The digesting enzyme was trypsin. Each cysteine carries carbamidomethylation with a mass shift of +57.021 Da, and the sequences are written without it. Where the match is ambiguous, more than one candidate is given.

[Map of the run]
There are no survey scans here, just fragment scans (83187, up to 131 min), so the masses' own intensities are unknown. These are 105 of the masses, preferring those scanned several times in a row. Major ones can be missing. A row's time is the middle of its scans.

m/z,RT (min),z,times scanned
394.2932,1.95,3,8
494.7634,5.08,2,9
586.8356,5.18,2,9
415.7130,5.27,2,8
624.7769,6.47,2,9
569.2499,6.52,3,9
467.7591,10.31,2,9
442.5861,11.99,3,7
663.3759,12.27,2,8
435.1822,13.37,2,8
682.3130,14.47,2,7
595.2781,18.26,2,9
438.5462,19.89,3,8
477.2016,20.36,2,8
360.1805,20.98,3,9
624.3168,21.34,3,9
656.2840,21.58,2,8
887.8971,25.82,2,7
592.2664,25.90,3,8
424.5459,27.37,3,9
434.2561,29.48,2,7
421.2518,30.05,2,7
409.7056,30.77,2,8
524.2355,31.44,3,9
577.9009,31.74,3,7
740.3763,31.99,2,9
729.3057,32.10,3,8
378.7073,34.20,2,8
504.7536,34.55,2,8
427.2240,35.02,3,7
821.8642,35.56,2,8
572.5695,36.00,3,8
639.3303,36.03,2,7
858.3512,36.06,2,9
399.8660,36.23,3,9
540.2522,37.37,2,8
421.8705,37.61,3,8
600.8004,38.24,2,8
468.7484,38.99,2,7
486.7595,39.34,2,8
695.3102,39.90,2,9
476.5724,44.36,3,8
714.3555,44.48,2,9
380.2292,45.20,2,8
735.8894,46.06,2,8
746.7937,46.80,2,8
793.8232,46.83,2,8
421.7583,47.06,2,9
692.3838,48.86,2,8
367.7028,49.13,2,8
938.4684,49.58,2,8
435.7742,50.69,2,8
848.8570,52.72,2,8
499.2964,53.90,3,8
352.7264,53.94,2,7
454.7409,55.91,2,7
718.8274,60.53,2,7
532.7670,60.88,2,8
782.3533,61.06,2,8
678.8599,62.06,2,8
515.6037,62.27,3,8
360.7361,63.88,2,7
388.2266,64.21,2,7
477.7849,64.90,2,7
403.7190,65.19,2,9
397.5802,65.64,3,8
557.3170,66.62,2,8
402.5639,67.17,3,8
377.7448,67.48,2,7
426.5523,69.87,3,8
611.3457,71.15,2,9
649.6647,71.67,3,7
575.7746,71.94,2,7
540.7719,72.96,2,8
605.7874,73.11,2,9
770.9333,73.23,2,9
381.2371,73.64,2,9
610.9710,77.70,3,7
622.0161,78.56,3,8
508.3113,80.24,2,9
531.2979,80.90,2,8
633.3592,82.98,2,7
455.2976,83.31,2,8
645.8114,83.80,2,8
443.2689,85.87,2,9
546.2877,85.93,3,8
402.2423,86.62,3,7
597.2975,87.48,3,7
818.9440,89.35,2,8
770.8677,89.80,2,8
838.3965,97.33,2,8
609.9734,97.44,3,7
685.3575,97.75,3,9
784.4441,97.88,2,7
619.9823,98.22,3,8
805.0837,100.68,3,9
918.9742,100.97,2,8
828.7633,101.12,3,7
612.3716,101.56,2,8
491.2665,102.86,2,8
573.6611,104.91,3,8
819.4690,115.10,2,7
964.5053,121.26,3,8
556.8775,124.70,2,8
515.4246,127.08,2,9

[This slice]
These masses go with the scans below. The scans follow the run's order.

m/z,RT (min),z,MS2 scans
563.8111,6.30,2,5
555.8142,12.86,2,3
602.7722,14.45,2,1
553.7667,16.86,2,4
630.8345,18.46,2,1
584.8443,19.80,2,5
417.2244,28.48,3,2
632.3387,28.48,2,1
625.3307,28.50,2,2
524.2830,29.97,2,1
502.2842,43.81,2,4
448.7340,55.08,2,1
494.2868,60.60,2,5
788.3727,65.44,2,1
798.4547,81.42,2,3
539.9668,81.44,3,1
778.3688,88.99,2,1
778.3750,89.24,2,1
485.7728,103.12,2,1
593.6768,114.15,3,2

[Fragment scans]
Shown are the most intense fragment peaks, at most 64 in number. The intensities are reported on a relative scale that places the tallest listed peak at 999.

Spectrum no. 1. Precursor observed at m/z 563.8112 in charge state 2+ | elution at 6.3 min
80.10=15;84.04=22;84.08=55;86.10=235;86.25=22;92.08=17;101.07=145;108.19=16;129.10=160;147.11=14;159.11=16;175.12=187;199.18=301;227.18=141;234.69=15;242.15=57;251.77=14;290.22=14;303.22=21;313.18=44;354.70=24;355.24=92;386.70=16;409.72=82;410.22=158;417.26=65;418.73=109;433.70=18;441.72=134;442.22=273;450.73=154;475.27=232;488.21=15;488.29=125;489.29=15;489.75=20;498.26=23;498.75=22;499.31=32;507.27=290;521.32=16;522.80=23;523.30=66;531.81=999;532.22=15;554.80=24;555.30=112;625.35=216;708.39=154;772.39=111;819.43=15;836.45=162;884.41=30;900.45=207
Peaks accounted for:
- 175.12: y1 +R
- 303.22: y2 +K
- 417.26: y3 +N
- 488.29: y4 +A
- 625.35: y5 +H
- 313.18: y5^2
- 772.39: y6 +M[Oxidation]
- 386.70: y6^2
- 900.45: y7 +Q
- 450.73: y7^2
- 507.27: y8^2 +L
- 227.18: b2 +IL
- 355.24: b3 +Q
- 708.39: y6-CH4SO
- 354.70: y6-CH4SO^2
- 836.45: y7-CH4SO
- 418.73: y7-CH4SO^2
- 442.22: y7-NH3^2
- 475.27: y8-CH4SO^2
- 498.75: y8-NH3^2
- 199.18: a2
- 531.81: precursor-CH4SO^2
- 554.80: precursor-H2O^2
- 555.30: precursor-NH3^2
- 242.15: int. LQ
- 84.04: imm. Q-NH3
- 84.08: imm. K-NH3
- 86.10: imm. L/I
- 101.07: imm. Q
Suggested sequence: ILQM[Oxidation]HANKR
P(correct): 0.99

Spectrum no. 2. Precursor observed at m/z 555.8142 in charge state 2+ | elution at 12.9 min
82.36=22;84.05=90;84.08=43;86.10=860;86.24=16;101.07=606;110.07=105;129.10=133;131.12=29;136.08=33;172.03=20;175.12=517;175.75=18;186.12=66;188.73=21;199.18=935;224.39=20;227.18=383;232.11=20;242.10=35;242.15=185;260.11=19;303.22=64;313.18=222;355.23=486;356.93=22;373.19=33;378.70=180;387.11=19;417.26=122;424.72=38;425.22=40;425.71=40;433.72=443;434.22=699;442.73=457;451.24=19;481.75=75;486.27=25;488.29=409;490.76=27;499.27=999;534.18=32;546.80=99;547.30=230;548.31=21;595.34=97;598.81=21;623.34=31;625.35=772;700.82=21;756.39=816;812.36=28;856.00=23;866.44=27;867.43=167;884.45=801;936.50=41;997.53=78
Against scan 1, the neutral mass is about 15.99 Da lighter. Shared peaks include scan 1's b2, b3, y1, y2, y3, y4, y5 and y5^2. Shifted by that mass, divided by the ion's charge: scan 1's y6 to 756.39, y6^2 to 378.70, y7 to 884.45, y7^2 to 442.73, y8^2 to 499.27.
Peaks accounted for:
- 175.12: y1 +R
- 303.22: y2 +K
- 417.26: y3 +N
- 488.29: y4 +A
- 625.35: y5 +H
- 313.18: y5^2
- 756.39: y6 +M
- 378.70: y6^2
- 884.45: y7 +Q
- 442.73: y7^2
- 997.53: y8 +L
- 499.27: y8^2
- 227.18: b2 +IL
- 355.23: b3 +Q
- 486.27: b4 +M
- 623.34: b5 +H
- 936.50: b8 +ANK
- 867.43: y7-NH3
- 434.22: y7-NH3^2
- 490.76: y8-NH3^2
- 199.18: a2
- 595.34: a5
- 547.30: precursor-NH3^2
- 232.11: int. QM-CO
- 242.15: int. LQ
- 260.11: int. QM
- 451.24: int. HANK
- 84.05: imm. Q-NH3
- 84.08: imm. K-NH3
- 86.10: imm. L/I
- 101.07: imm. Q
- 110.07: imm. H
Suggested sequence: ILQMHANKR
P(correct): 0.99

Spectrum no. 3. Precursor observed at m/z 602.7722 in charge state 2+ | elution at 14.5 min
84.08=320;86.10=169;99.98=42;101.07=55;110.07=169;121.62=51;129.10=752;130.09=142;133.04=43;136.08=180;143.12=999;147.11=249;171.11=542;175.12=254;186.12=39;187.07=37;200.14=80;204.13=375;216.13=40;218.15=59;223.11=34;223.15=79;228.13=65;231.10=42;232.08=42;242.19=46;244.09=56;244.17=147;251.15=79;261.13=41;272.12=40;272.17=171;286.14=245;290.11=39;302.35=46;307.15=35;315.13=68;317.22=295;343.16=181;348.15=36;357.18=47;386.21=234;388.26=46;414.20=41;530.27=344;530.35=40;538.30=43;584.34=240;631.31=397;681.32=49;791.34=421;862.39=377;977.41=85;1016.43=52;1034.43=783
Peaks accounted for:
- 175.12: y1 +R
- 272.17: y2 +P
- 386.21: y3 +N
- 530.27: y5 +GS
- 631.31: y6 +T
- 791.34: y7 +C
- 862.39: y8 +A
- 977.41: y9 +D
- 1034.43: y10 +G
- 171.11: b2 +AV
- 228.13: b3 +G
- 343.16: b4 +D
- 414.20: b5 +A
- 1016.43: y10-H2O
- 143.12: a2
- 200.14: a3
- 187.07: int. DA
- 244.09: int. GDA
- 272.12: int. VGD
- 133.04: imm. C(cam)
Suggested sequence: AVGDACTGSNPR
P(correct): 0.99

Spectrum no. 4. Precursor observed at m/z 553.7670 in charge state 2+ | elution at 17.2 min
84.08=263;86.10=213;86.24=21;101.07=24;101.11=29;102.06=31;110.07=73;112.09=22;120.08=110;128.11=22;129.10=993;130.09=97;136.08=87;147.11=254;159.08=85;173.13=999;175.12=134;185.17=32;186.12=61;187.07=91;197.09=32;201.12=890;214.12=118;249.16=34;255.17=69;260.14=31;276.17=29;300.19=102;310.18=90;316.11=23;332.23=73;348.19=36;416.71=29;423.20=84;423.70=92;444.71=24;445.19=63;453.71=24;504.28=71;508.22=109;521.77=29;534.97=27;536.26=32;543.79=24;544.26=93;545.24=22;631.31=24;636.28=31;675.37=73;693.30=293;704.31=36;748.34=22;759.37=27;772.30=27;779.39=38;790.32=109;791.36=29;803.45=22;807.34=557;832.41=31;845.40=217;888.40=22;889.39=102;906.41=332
Peaks accounted for:
- 147.11: y1 +K
- 348.19: y4 +GGS
- 508.22: y5 +C
- 636.28: y6 +Q
- 693.30: y7 +G
- 807.34: y8 +N
- 906.41: y9 +V
- 453.71: y9^2
- 201.12: b2 +SL
- 300.19: b3 +V
- 129.10: y1-H2O
- 130.09: y1-NH3
- 790.32: y8-NH3
- 888.40: y9-H2O
- 889.39: y9-NH3
- 445.19: y9-NH3^2
- 173.13: a2
- 186.12: int. VN-CO
- 214.12: int. VN
- 84.08: imm. K-NH3
- 86.10: imm. L/I
- 101.07: imm. Q
- 101.11: imm. K
Suggested sequence: SLVNGQCGGSK
P(correct): 0.99

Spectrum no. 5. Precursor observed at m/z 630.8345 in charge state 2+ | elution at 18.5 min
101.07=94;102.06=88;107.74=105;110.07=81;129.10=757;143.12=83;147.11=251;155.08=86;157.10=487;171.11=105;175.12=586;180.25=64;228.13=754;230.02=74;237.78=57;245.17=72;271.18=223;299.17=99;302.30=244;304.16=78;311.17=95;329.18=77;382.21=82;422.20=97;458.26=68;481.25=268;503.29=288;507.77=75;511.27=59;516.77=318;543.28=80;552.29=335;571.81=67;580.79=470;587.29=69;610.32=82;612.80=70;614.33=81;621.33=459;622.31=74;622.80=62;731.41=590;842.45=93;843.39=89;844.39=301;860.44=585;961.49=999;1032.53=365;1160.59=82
Peaks accounted for:
- 175.12: y1 +R
- 304.16: y2 +E
- 503.29: y4 +AK
- 731.41: y6 +VE
- 860.44: y7 +E
- 961.49: y8 +T
- 481.25: y8^2
- 1032.53: y9 +A
- 516.77: y9^2
- 552.29: y10^2 +A
- 1160.59: y11 +G
- 580.79: y11^2
- 157.10: b2 +VG
- 228.13: b3 +A
- 299.17: b4 +A
- 543.28: b11^2
- 614.33: y5-H2O
- 842.45: y7-H2O
- 507.77: y9-H2O^2
- 382.21: b5-H2O
- 610.32: b7-H2O
- 129.10: a2
- 271.18: a4
- 621.33: precursor-H2O^2
- 311.17: int. EAK-H2O
- 329.18: int. EAK
- 102.06: imm. E
Suggested sequence: VGAATEVEAKER with an M+1 precursor
P(correct): 0.99

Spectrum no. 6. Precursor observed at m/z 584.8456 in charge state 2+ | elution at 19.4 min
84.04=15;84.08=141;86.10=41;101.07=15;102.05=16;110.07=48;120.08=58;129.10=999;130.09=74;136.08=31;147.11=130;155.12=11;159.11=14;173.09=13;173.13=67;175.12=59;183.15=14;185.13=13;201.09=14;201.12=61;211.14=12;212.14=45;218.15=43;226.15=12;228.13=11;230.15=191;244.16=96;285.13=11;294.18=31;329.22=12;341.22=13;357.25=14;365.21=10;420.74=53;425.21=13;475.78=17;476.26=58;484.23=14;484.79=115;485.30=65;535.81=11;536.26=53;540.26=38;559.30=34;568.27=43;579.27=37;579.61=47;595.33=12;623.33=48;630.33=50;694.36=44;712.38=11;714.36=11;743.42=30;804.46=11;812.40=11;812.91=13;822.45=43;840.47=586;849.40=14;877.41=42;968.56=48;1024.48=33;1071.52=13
Peaks accounted for:
- 147.11: y1 +K
- 218.15: y2 +A
- 365.21: y3 +F
- 559.30: y5 +GH
- 630.33: y6 +A
- 743.42: y7 +L
- 840.47: y8 +P
- 420.74: y8^2
- 968.56: y9 +K
- 484.79: y9^2
- 201.12: b2 +VT
- 329.22: b3 +K
- 804.46: b8
- 129.10: y1-H2O
- 130.09: y1-NH3
- 173.13: a2
- 623.33: int. PLAGHF
- 84.08: imm. K-NH3
- 86.10: imm. L/I
- 110.07: imm. H
- 120.08: imm. F
Suggested sequence: VTKPLAGHFAK
P(correct): 0.99

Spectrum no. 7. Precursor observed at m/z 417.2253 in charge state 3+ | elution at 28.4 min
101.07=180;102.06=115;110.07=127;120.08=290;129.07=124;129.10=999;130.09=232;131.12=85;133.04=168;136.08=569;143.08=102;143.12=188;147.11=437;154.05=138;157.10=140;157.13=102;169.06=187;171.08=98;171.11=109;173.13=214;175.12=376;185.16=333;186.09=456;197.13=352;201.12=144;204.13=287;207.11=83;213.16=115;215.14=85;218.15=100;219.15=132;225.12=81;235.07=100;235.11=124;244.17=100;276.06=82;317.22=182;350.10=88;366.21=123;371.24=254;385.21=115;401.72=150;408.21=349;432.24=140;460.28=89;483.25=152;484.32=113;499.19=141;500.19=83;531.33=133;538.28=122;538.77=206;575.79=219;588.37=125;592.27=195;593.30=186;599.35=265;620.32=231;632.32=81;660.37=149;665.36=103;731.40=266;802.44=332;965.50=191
Peaks accounted for:
- 147.11: y1 +K
- 531.33: y4 +IRD
- 660.37: y5 +E
- 731.40: y6 +A
- 366.21: y6^2
- 802.44: y7 +A
- 401.72: y7^2
- 965.50: y8 +Y
- 483.25: y8^2
- 575.79: y10^2 +GQ
- 157.10: b2 +VG
- 130.09: y1-NH3
- 538.28: y9-H2O^2
- 538.77: y9-NH3^2
- 129.10: a2
- 101.07: imm. Q
- 102.06: imm. E
- 136.08: imm. Y
Suggested sequence: VGQYAAEIRDK
P(correct): 0.90

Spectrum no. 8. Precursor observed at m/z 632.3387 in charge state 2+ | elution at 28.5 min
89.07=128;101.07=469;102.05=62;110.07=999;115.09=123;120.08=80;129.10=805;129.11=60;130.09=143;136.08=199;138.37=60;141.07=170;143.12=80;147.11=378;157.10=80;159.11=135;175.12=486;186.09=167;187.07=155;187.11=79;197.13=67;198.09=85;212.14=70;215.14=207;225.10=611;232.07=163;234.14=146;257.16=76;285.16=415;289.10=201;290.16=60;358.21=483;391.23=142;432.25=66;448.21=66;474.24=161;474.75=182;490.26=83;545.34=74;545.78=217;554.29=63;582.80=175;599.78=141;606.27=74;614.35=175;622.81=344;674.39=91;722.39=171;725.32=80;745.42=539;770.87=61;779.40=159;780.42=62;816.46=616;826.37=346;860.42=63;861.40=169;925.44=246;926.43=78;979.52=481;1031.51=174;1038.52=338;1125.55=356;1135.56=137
Against scan 7, this peptide measures about 14.01 Da heavier. The peaks in common include scan 7's b2 and y1. Shifted by that mass, divided by the ion's charge: scan 7's y4 to 545.34, y6 to 745.42, y7 to 816.46, y8 to 979.52, y8^2 to 490.26.
Peaks accounted for:
- 147.11: y1 +K
- 432.25: y3 +RD[Methyl]
- 545.34: y4 +I
- 745.42: y6 +AE
- 816.46: y7 +A
- 979.52: y8 +Y
- 490.26: y8^2
- 554.29: y9^2 +Q
- 582.80: y10^2 +G
- 157.10: b2 +VG
- 285.16: b3 +Q
- 448.21: b4 +Y
- 130.09: y1-NH3
- 545.78: y9-NH3^2
- 129.10: a2
- 257.16: a3
- 101.07: imm. Q
- 102.05: imm. E
- 129.11: imm. R
- 136.08: imm. Y
Suggested sequence: VGQYAAEIRD[Methyl]K
P(correct): 0.60
Not ruled out: VGQYAAEIR[Methyl]DK (prob. 0.25)

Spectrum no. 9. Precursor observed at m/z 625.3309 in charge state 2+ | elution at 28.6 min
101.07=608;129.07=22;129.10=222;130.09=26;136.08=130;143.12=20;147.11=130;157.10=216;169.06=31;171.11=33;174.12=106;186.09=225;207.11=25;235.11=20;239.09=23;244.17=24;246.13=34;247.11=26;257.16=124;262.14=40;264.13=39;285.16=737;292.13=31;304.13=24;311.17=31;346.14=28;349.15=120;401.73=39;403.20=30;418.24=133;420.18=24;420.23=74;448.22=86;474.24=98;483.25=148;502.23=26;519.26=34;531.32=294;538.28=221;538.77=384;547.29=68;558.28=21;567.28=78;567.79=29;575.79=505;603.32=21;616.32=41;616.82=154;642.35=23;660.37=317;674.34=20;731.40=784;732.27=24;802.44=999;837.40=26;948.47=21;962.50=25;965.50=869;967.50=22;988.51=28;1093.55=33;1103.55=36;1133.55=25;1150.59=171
The same neutral mass as scan 7, at another charge and at about the same time. The peaks in common include that scan's y4, y5, y6, y7, y7^2, y8, y8^2 and y10^2.
Peaks accounted for:
- 147.11: y1 +K
- 262.14: y2 +D
- 418.24: y3 +R
- 531.32: y4 +I
- 660.37: y5 +E
- 731.40: y6 +A
- 802.44: y7 +A
- 401.73: y7^2
- 965.50: y8 +Y
- 483.25: y8^2
- 1093.55: y9 +Q
- 547.29: y9^2
- 1150.59: y10 +G
- 575.79: y10^2
- 157.10: b2 +VG
- 285.16: b3 +Q
- 448.22: b4 +Y
- 519.26: b5 +A
- 1103.55: b10
- 130.09: y1-NH3
- 642.35: y5-H2O
- 538.28: y9-H2O^2
- 538.77: y9-NH3^2
- 567.28: y10-NH3^2
- 502.23: b5-NH3
- 129.10: a2
- 257.16: a3
- 616.32: precursor-H2O^2
- 616.82: precursor-NH3^2
- 186.09: int. GQ
- 207.11: int. YA-CO
- 235.11: int. YA
- 264.13: int. QY-CO
- 292.13: int. QY
- 349.15: int. GQY
- 101.07: imm. Q
- 136.08: imm. Y
Suggested sequence: VGQYAAEIRDK
P(correct): 0.99

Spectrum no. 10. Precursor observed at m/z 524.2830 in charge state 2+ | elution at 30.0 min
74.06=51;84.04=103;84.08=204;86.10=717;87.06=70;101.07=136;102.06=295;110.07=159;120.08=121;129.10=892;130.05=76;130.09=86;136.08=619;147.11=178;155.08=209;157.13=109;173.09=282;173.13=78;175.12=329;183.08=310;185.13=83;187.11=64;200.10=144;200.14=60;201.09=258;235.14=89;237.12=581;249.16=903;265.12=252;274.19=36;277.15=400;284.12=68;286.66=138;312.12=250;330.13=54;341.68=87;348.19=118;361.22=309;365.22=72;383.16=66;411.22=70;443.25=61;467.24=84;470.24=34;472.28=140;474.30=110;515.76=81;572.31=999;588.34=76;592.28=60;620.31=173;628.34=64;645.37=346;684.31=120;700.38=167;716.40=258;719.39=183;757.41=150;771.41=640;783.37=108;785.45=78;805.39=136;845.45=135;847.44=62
Peaks accounted for:
- 175.12: y1 +R
- 274.19: y2 +V
- 361.22: y3 +S
- 572.31: y6 +PGG
- 286.66: y6^2
- 700.38: y7 +Q
- 771.41: y8 +A
- 277.15: b2 +YI
- 348.19: b3 +A
- 341.68: y7-H2O^2
- 249.16: a2
- 155.08: int. PG
- 157.13: int. IA-CO
- 185.13: int. IA
- 187.11: int. SV
- 200.10: int. AQ
- 84.04: imm. Q-NH3
- 86.10: imm. L/I
- 101.07: imm. Q
- 136.08: imm. Y
Suggested sequence: YIAQPGGSVR
P(correct): 0.99

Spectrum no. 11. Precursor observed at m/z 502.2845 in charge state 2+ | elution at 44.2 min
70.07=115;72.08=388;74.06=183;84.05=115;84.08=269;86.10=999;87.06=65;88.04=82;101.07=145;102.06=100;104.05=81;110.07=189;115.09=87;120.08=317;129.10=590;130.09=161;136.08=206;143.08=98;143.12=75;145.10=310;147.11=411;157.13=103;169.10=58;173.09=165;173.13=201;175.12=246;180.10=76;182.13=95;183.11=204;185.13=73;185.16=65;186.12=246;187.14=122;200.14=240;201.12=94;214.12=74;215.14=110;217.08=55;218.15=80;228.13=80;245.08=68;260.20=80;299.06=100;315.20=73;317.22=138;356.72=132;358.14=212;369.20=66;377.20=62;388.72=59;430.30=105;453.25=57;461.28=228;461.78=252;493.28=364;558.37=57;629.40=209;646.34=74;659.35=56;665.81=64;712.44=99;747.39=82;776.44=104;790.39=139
Peaks accounted for:
- 147.11: y1 +K
- 260.20: y2 +L
- 317.22: y3 +G
- 430.30: y4 +L
- 558.37: y5 +Q
- 629.40: y6 +A
- 315.20: y6^2
- 776.44: y7 +M[Oxidation]
- 388.72: y7^2
- 228.13: b2 +QV
- 129.10: y1-H2O
- 130.09: y1-NH3
- 712.44: y7-CH4SO
- 356.72: y7-CH4SO^2
- 358.14: b3-NH3
- 101.07: a1
- 200.14: a2
- 493.28: precursor-H2O^2
- 72.08: imm. V
- 84.05: imm. Q-NH3
- 84.08: imm. K-NH3
- 86.10: imm. L/I
- 104.05: imm. M
Suggested sequence: QVM[Oxidation]AQLGLK
P(correct): 0.99

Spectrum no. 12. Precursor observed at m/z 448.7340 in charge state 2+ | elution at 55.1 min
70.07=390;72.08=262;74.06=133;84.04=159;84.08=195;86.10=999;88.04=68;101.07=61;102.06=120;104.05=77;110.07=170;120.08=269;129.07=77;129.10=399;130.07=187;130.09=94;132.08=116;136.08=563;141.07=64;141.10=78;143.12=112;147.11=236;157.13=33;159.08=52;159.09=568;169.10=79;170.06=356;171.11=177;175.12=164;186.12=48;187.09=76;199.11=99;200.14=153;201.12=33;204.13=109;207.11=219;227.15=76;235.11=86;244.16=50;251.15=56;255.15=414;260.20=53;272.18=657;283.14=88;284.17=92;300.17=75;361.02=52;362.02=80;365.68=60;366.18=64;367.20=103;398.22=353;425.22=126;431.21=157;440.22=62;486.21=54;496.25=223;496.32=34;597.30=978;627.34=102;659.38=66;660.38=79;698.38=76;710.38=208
Peaks accounted for: no ion series assigned
Suggested sequence: unidentified

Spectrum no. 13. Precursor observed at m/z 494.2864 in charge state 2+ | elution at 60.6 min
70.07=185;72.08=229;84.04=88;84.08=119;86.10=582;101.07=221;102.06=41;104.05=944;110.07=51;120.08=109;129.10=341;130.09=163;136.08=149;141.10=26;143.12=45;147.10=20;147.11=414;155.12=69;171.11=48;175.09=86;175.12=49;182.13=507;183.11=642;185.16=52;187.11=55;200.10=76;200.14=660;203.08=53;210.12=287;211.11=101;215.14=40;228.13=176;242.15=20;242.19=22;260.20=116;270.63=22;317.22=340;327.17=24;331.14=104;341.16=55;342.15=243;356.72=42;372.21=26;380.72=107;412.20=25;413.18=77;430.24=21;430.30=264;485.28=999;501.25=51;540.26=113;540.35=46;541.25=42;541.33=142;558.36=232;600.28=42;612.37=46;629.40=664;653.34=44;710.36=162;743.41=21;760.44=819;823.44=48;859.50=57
Compared with scan 11, the neutral mass is about 16.00 Da lighter. Recurring here: that scan's b2, y1, y2, y3, y4, y5 and y6. Shifted by that mass, divided by the ion's charge: that scan's y7 to 760.44, y7^2 to 380.72.
Peaks accounted for:
- 147.11: y1 +K
- 260.20: y2 +L
- 317.22: y3 +G
- 430.30: y4 +L
- 558.36: y5 +Q
- 629.40: y6 +A
- 760.44: y7 +M
- 380.72: y7^2
- 859.50: y8 +V
- 228.13: b2 +QV
- 129.10: y1-H2O
- 130.09: y1-NH3
- 242.19: y2-H2O
- 541.33: y5-NH3
- 612.37: y6-NH3
- 743.41: y7-NH3
- 372.21: y7-NH3^2
- 210.12: b2-H2O
- 211.11: b2-NH3
- 341.16: b3-H2O
- 342.15: b3-NH3
- 412.20: b4-H2O
- 413.18: b4-NH3
- 540.26: b5-H2O
- 653.34: b6-H2O
- 710.36: b7-H2O
- 101.07: a1
- 200.14: a2
- 485.28: precursor-H2O^2
- 143.12: int. LG-CO
- 171.11: int. LG
- 175.09: int. MA-CO
- 200.10: int. AQ
- 203.08: int. MA
- 242.15: int. QL
- 331.14: int. MAQ
- 72.08: imm. V
- 84.04: imm. Q-NH3
- 84.08: imm. K-NH3
- 86.10: imm. L/I
- 104.05: imm. M
Suggested sequence: QVMAQLGLK
P(correct): 0.99

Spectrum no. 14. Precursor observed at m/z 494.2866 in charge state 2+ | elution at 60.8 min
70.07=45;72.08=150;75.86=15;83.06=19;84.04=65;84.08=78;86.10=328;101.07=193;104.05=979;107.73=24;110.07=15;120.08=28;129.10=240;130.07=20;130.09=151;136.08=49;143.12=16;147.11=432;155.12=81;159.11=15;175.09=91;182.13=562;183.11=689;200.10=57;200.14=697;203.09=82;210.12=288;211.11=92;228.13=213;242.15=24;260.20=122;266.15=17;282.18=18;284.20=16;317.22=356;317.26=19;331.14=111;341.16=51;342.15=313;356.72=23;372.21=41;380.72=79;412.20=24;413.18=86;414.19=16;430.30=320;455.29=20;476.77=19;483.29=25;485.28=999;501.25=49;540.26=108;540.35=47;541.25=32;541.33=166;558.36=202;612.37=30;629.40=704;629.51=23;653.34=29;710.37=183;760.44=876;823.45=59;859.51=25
Same precursor as scan 13 and at about the same time. The peaks in common include scan 13's y2, y3, y4, y5, y6, y7, y7^2 and y8.
Peaks accounted for:
- 147.11: y1 +K
- 260.20: y2 +L
- 317.22: y3 +G
- 430.30: y4 +L
- 558.36: y5 +Q
- 629.40: y6 +A
- 760.44: y7 +M
- 380.72: y7^2
- 859.51: y8 +V
- 228.13: b2 +QV
- 129.10: y1-H2O
- 130.09: y1-NH3
- 541.33: y5-NH3
- 612.37: y6-NH3
- 372.21: y7-NH3^2
- 210.12: b2-H2O
- 211.11: b2-NH3
- 341.16: b3-H2O
- 342.15: b3-NH3
- 412.20: b4-H2O
- 413.18: b4-NH3
- 540.26: b5-H2O
- 653.34: b6-H2O
- 710.37: b7-H2O
- 823.45: b8-H2O
- 101.07: a1
- 200.14: a2
- 485.28: precursor-H2O^2
- 175.09: int. MA-CO
- 200.10: int. AQ
- 203.09: int. MA
- 242.15: int. QL
- 331.14: int. MAQ
- 72.08: imm. V
- 84.04: imm. Q-NH3
- 84.08: imm. K-NH3
- 86.10: imm. L/I
- 104.05: imm. M
Suggested sequence: QVMAQLGLK
P(correct): 0.99

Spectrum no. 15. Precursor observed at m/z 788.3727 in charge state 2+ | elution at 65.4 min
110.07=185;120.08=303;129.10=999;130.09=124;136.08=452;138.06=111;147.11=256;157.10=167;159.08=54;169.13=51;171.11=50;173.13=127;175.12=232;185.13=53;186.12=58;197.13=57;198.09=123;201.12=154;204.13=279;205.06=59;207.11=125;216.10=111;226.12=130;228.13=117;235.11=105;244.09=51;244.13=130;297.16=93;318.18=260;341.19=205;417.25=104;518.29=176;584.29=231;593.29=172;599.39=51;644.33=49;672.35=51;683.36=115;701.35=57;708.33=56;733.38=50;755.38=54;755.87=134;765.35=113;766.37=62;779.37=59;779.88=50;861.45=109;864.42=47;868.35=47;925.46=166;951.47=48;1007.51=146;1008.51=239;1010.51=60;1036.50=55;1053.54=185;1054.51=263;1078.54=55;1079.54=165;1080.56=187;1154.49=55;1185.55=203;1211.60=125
Peaks accounted for:
- 147.11: y1 +K
- 204.13: y2 +G
- 341.19: y3 +H
- 584.29: y5 +GW
- 683.36: y6 +V
- 925.46: y8 +NQ
- 1054.51: y9 +E
- 1185.55: y10 +M
- 157.10: b2 +GV
- 244.13: b3 +S
- 130.09: y1-NH3
- 186.12: y2-H2O
- 1036.50: y9-H2O
- 226.12: b3-H2O
- 129.10: a2
- 779.37: precursor-H2O^2
- 207.11: int. SF-CO
- 216.10: int. EN-CO
- 228.13: int. QV
- 235.11: int. SF
- 244.09: int. EN
- 110.07: imm. H
- 120.08: imm. F
Suggested sequence: GVSFMENQVGWHGK
P(correct): 0.99

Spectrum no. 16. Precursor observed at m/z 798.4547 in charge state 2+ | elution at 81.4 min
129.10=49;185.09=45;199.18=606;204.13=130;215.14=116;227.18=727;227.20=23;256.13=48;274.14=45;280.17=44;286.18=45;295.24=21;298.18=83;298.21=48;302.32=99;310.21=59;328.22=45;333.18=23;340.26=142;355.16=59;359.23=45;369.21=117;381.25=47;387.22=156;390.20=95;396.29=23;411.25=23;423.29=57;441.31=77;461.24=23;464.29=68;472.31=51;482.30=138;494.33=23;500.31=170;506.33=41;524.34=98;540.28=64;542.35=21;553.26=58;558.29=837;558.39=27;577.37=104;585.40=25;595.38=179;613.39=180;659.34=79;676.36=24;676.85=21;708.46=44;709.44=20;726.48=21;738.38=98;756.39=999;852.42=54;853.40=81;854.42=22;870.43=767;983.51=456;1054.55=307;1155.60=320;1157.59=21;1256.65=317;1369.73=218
Peaks accounted for:
- 204.13: y2 +GK
- 333.18: y3 +E
- 390.20: y4 +G
- 461.24: y5 +A
- 558.29: y6 +P
- 659.34: y7 +T
- 756.39: y8 +P
- 870.43: y9 +N
- 983.51: y10 +I
- 1054.55: y11 +A
- 1155.60: y12 +T
- 1256.65: y13 +T
- 1369.73: y14 +L
- 227.18: b2 +LI
- 340.26: b3 +L
- 441.31: b4 +T
- 542.35: b5 +T
- 613.39: b6 +A
- 726.48: b7 +I
- 129.10: y1-H2O
- 540.28: y6-H2O
- 738.38: y8-H2O
- 852.42: y9-H2O
- 853.40: y9-NH3
- 676.36: y14-H2O^2
- 676.85: y14-NH3^2
- 423.29: b4-H2O
- 524.34: b5-H2O
- 595.38: b6-H2O
- 708.46: b7-H2O
- 199.18: a2
- 585.40: a6
- 215.14: int. LT
- 256.13: int. TTA-H2O
- 274.14: int. TTA
- 286.18: int. TAI
- 310.21: int. ILT-H2O
- 328.22: int. ILT
- 355.16: int. PAGE
- 387.22: int. LTTA
- 553.26: int. PTPAGE
Suggested sequence: LILTTAINPTPAGEGK
P(correct): 0.99

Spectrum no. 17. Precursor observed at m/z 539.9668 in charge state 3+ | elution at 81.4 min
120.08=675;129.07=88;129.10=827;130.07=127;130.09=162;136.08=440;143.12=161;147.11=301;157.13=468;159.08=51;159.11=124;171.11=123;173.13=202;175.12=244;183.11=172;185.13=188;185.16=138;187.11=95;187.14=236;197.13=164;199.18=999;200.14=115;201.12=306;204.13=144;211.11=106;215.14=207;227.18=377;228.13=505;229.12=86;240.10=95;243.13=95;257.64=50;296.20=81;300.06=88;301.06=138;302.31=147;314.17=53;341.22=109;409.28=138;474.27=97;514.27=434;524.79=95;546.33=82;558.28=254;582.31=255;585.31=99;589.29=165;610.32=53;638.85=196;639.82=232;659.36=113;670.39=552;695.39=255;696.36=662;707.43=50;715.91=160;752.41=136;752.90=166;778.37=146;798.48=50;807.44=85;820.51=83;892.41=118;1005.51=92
Relative to scan 16, this peptide measures about 21.98 Da heavier. Shared peaks include scan 16's b2 and y2. Moved by the same mass: that scan's y8 to 778.37, y9 to 892.41.
Peaks accounted for:
- 147.11: y1 +K
- 204.13: y2 +G
- 778.37: y8
- 892.41: y9 +N
- 589.29: y12^2 +TAI
- 696.36: y14^2 +LT
- 752.90: y15^2 +I
- 227.18: b2 +LI
- 129.10: y1-H2O
- 130.09: y1-NH3
- 187.11: y2-NH3
- 199.18: a2
Suggested sequence: LILTTAINPTPAGEGK with a sodium ion in place of a proton (+21.982 Da) (unlocalised)
P(correct): 0.90

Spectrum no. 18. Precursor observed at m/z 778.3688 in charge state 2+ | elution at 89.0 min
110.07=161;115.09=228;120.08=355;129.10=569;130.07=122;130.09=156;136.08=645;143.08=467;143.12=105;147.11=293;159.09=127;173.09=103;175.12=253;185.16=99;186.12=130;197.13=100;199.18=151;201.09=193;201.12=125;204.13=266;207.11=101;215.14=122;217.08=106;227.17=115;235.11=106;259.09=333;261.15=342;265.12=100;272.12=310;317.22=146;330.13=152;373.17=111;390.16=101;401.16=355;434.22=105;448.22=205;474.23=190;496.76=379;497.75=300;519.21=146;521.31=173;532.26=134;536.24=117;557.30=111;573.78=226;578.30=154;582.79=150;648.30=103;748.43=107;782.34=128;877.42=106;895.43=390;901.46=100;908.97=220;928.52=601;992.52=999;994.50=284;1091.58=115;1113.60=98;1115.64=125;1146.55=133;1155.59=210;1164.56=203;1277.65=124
Peaks accounted for:
- 147.11: y1 +K
- 204.13: y2 +G
- 317.22: y3 +L
- 521.31: y5 +GF
- 992.52: y9
- 496.76: y9^2
- 1155.59: y10 +Y
- 578.30: y10^2
- 143.08: b2 +AA
- 272.12: b3 +E
- 401.16: b4 +E
- 129.10: y1-H2O
- 130.09: y1-NH3
- 186.12: y2-H2O
- 928.52: y9-CH4SO
- 115.09: a2
- 373.17: a4
- 330.13: int. AEE
- 390.16: int. EYP
- 519.21: int. EEYP
- 120.08: imm. F
- 136.08: imm. Y
Suggested sequence: AAEEYPM[Oxidation]NLGFLGK
P(correct): 0.85
Not ruled out: another sequence or form (prob. 0.15)

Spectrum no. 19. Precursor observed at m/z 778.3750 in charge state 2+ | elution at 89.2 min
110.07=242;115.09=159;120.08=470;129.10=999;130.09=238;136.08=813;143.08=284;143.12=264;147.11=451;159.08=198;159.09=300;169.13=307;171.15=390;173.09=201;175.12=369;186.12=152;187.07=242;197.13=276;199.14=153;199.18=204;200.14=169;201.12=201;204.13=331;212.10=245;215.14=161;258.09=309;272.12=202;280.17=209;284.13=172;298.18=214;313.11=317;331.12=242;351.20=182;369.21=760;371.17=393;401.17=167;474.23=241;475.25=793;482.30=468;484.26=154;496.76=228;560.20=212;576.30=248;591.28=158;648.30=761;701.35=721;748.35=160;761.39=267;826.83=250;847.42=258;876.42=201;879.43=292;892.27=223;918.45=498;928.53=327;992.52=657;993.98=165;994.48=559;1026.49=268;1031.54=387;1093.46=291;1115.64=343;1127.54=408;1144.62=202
Same precursor as scan 18 and at about the same time. Shared peaks include that scan's b2, b3, b4, y1, y2, y9 and y9^2.
Peaks accounted for:
- 147.11: y1 +K
- 204.13: y2 +G
- 992.52: y9
- 496.76: y9^2
- 143.08: b2 +AA
- 272.12: b3 +E
- 401.17: b4 +E
- 129.10: y1-H2O
- 130.09: y1-NH3
- 186.12: y2-H2O
- 928.53: y9-CH4SO
- 115.09: a2
- 120.08: imm. F
- 136.08: imm. Y
Suggested sequence: AAEEYPM[Oxidation]NLGFLGK
P(correct): 0.90

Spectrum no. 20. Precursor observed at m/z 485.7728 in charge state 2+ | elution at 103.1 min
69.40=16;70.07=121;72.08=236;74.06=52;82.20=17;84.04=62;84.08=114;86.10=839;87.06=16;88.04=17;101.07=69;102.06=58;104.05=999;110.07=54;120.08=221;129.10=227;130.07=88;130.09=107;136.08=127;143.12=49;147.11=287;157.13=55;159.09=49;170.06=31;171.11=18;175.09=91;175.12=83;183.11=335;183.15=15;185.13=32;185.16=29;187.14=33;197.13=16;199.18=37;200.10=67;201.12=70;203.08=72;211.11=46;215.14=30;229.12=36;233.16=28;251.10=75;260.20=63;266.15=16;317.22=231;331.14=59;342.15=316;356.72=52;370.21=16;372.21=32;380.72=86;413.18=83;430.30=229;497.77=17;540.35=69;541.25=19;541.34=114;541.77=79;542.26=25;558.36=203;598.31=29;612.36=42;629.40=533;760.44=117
Against scan 13, this peptide measures about 17.03 Da lighter. Shared peaks include that scan's y1, y2, y3, y4, y5, y6, y7 and y7^2. Shifted by that mass: that scan's b2 to 211.11.
Peaks accounted for:
- 147.11: y1 +K
- 260.20: y2 +L
- 317.22: y3 +G
- 430.30: y4 +L
- 558.36: y5 +Q
- 629.40: y6 +A
- 760.44: y7 +M
- 380.72: y7^2
- 211.11: b2 +[Gln->pyro-Glu]-QV
- 342.15: b3 +M
- 413.18: b4 +A
- 129.10: y1-H2O
- 130.09: y1-NH3
- 541.34: y5-NH3
- 612.36: y6-NH3
- 372.21: y7-NH3^2
- 84.04: a1
- 183.11: a2
- 143.12: int. LG-CO
- 171.11: int. LG
- 175.09: int. MA-CO
- 200.10: int. AQ
- 203.08: int. MA
- 331.14: int. MAQ
- 370.21: int. AQLG
- 72.08: imm. V
- 84.08: imm. K-NH3
- 86.10: imm. L/I
- 101.07: imm. Q
- 104.05: imm. M
Suggested sequence: [Gln->pyro-Glu]-QVMAQLGLK
P(correct): 0.99

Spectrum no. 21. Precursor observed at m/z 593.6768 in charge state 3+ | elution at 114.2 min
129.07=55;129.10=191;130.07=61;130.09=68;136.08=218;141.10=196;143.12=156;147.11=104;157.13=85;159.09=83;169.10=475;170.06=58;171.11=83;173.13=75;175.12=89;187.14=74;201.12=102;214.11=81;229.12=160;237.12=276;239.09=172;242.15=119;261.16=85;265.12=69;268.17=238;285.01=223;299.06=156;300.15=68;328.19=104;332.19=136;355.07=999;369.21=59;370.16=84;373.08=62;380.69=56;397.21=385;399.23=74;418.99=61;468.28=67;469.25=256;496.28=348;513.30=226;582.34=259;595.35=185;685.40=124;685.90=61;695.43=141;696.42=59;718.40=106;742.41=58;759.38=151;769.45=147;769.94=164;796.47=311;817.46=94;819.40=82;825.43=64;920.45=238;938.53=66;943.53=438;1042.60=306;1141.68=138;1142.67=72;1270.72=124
Peaks accounted for:
- 147.11: y1 +K
- 261.16: y3 +GG
- 332.19: y4 +A
- 469.25: y5 +H
- 582.34: y6 +L
- 695.43: y7 +I
- 796.47: y8 +T
- 943.53: y9 +F
- 1042.60: y10 +V
- 1141.68: y11 +V
- 1270.72: y12 +E
- 685.40: y13^2 +V
- 769.45: y15^2 +PA
- 129.07: b2 +AG
- 242.15: b3 +I
- 129.10: y1-H2O
- 130.09: y1-NH3
- 513.30: y10-NH3^2
- 817.46: y16-NH3^2
- 268.17: int. GIP
- 300.15: int. AVE
- 328.19: int. VEV
- 397.21: int. PAVE
- 399.23: int. AVEV
- 496.28: int. PAVEV
- 595.35: int. PAVEVV
- 769.94: y15^2 iso1
Suggested sequence: AGIPAVEVVFTILHAGGK
P(correct): 0.99

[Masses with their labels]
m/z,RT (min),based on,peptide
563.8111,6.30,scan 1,ILQM[Oxidation]HANKR
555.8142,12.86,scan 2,ILQMHANKR
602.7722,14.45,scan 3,AVGDACTGSNPR
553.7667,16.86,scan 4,SLVNGQCGGSK
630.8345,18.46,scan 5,VGAATEVEAKER with an M+1 precursor
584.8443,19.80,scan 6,VTKPLAGHFAK
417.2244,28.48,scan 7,VGQYAAEIRDK
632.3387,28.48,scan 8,VGQYAAEIRD[Methyl]K (site uncertain)
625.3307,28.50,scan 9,VGQYAAEIRDK
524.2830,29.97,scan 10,YIAQPGGSVR
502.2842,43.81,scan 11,QVM[Oxidation]AQLGLK
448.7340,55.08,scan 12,unknown
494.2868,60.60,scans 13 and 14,QVMAQLGLK
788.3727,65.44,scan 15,GVSFMENQVGWHGK
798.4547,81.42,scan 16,LILTTAINPTPAGEGK
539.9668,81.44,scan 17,"LILTTAINPTPAGEGK and a sodium ion in place of a proton (+21.982 Da), position not fixed by the fragments"
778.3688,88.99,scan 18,AAEEYPM[Oxidation]NLGFLGK
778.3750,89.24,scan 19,AAEEYPM[Oxidation]NLGFLGK
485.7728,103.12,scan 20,[Gln->pyro-Glu]-QVMAQLGLK
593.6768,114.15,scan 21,AGIPAVEVVFTILHAGGK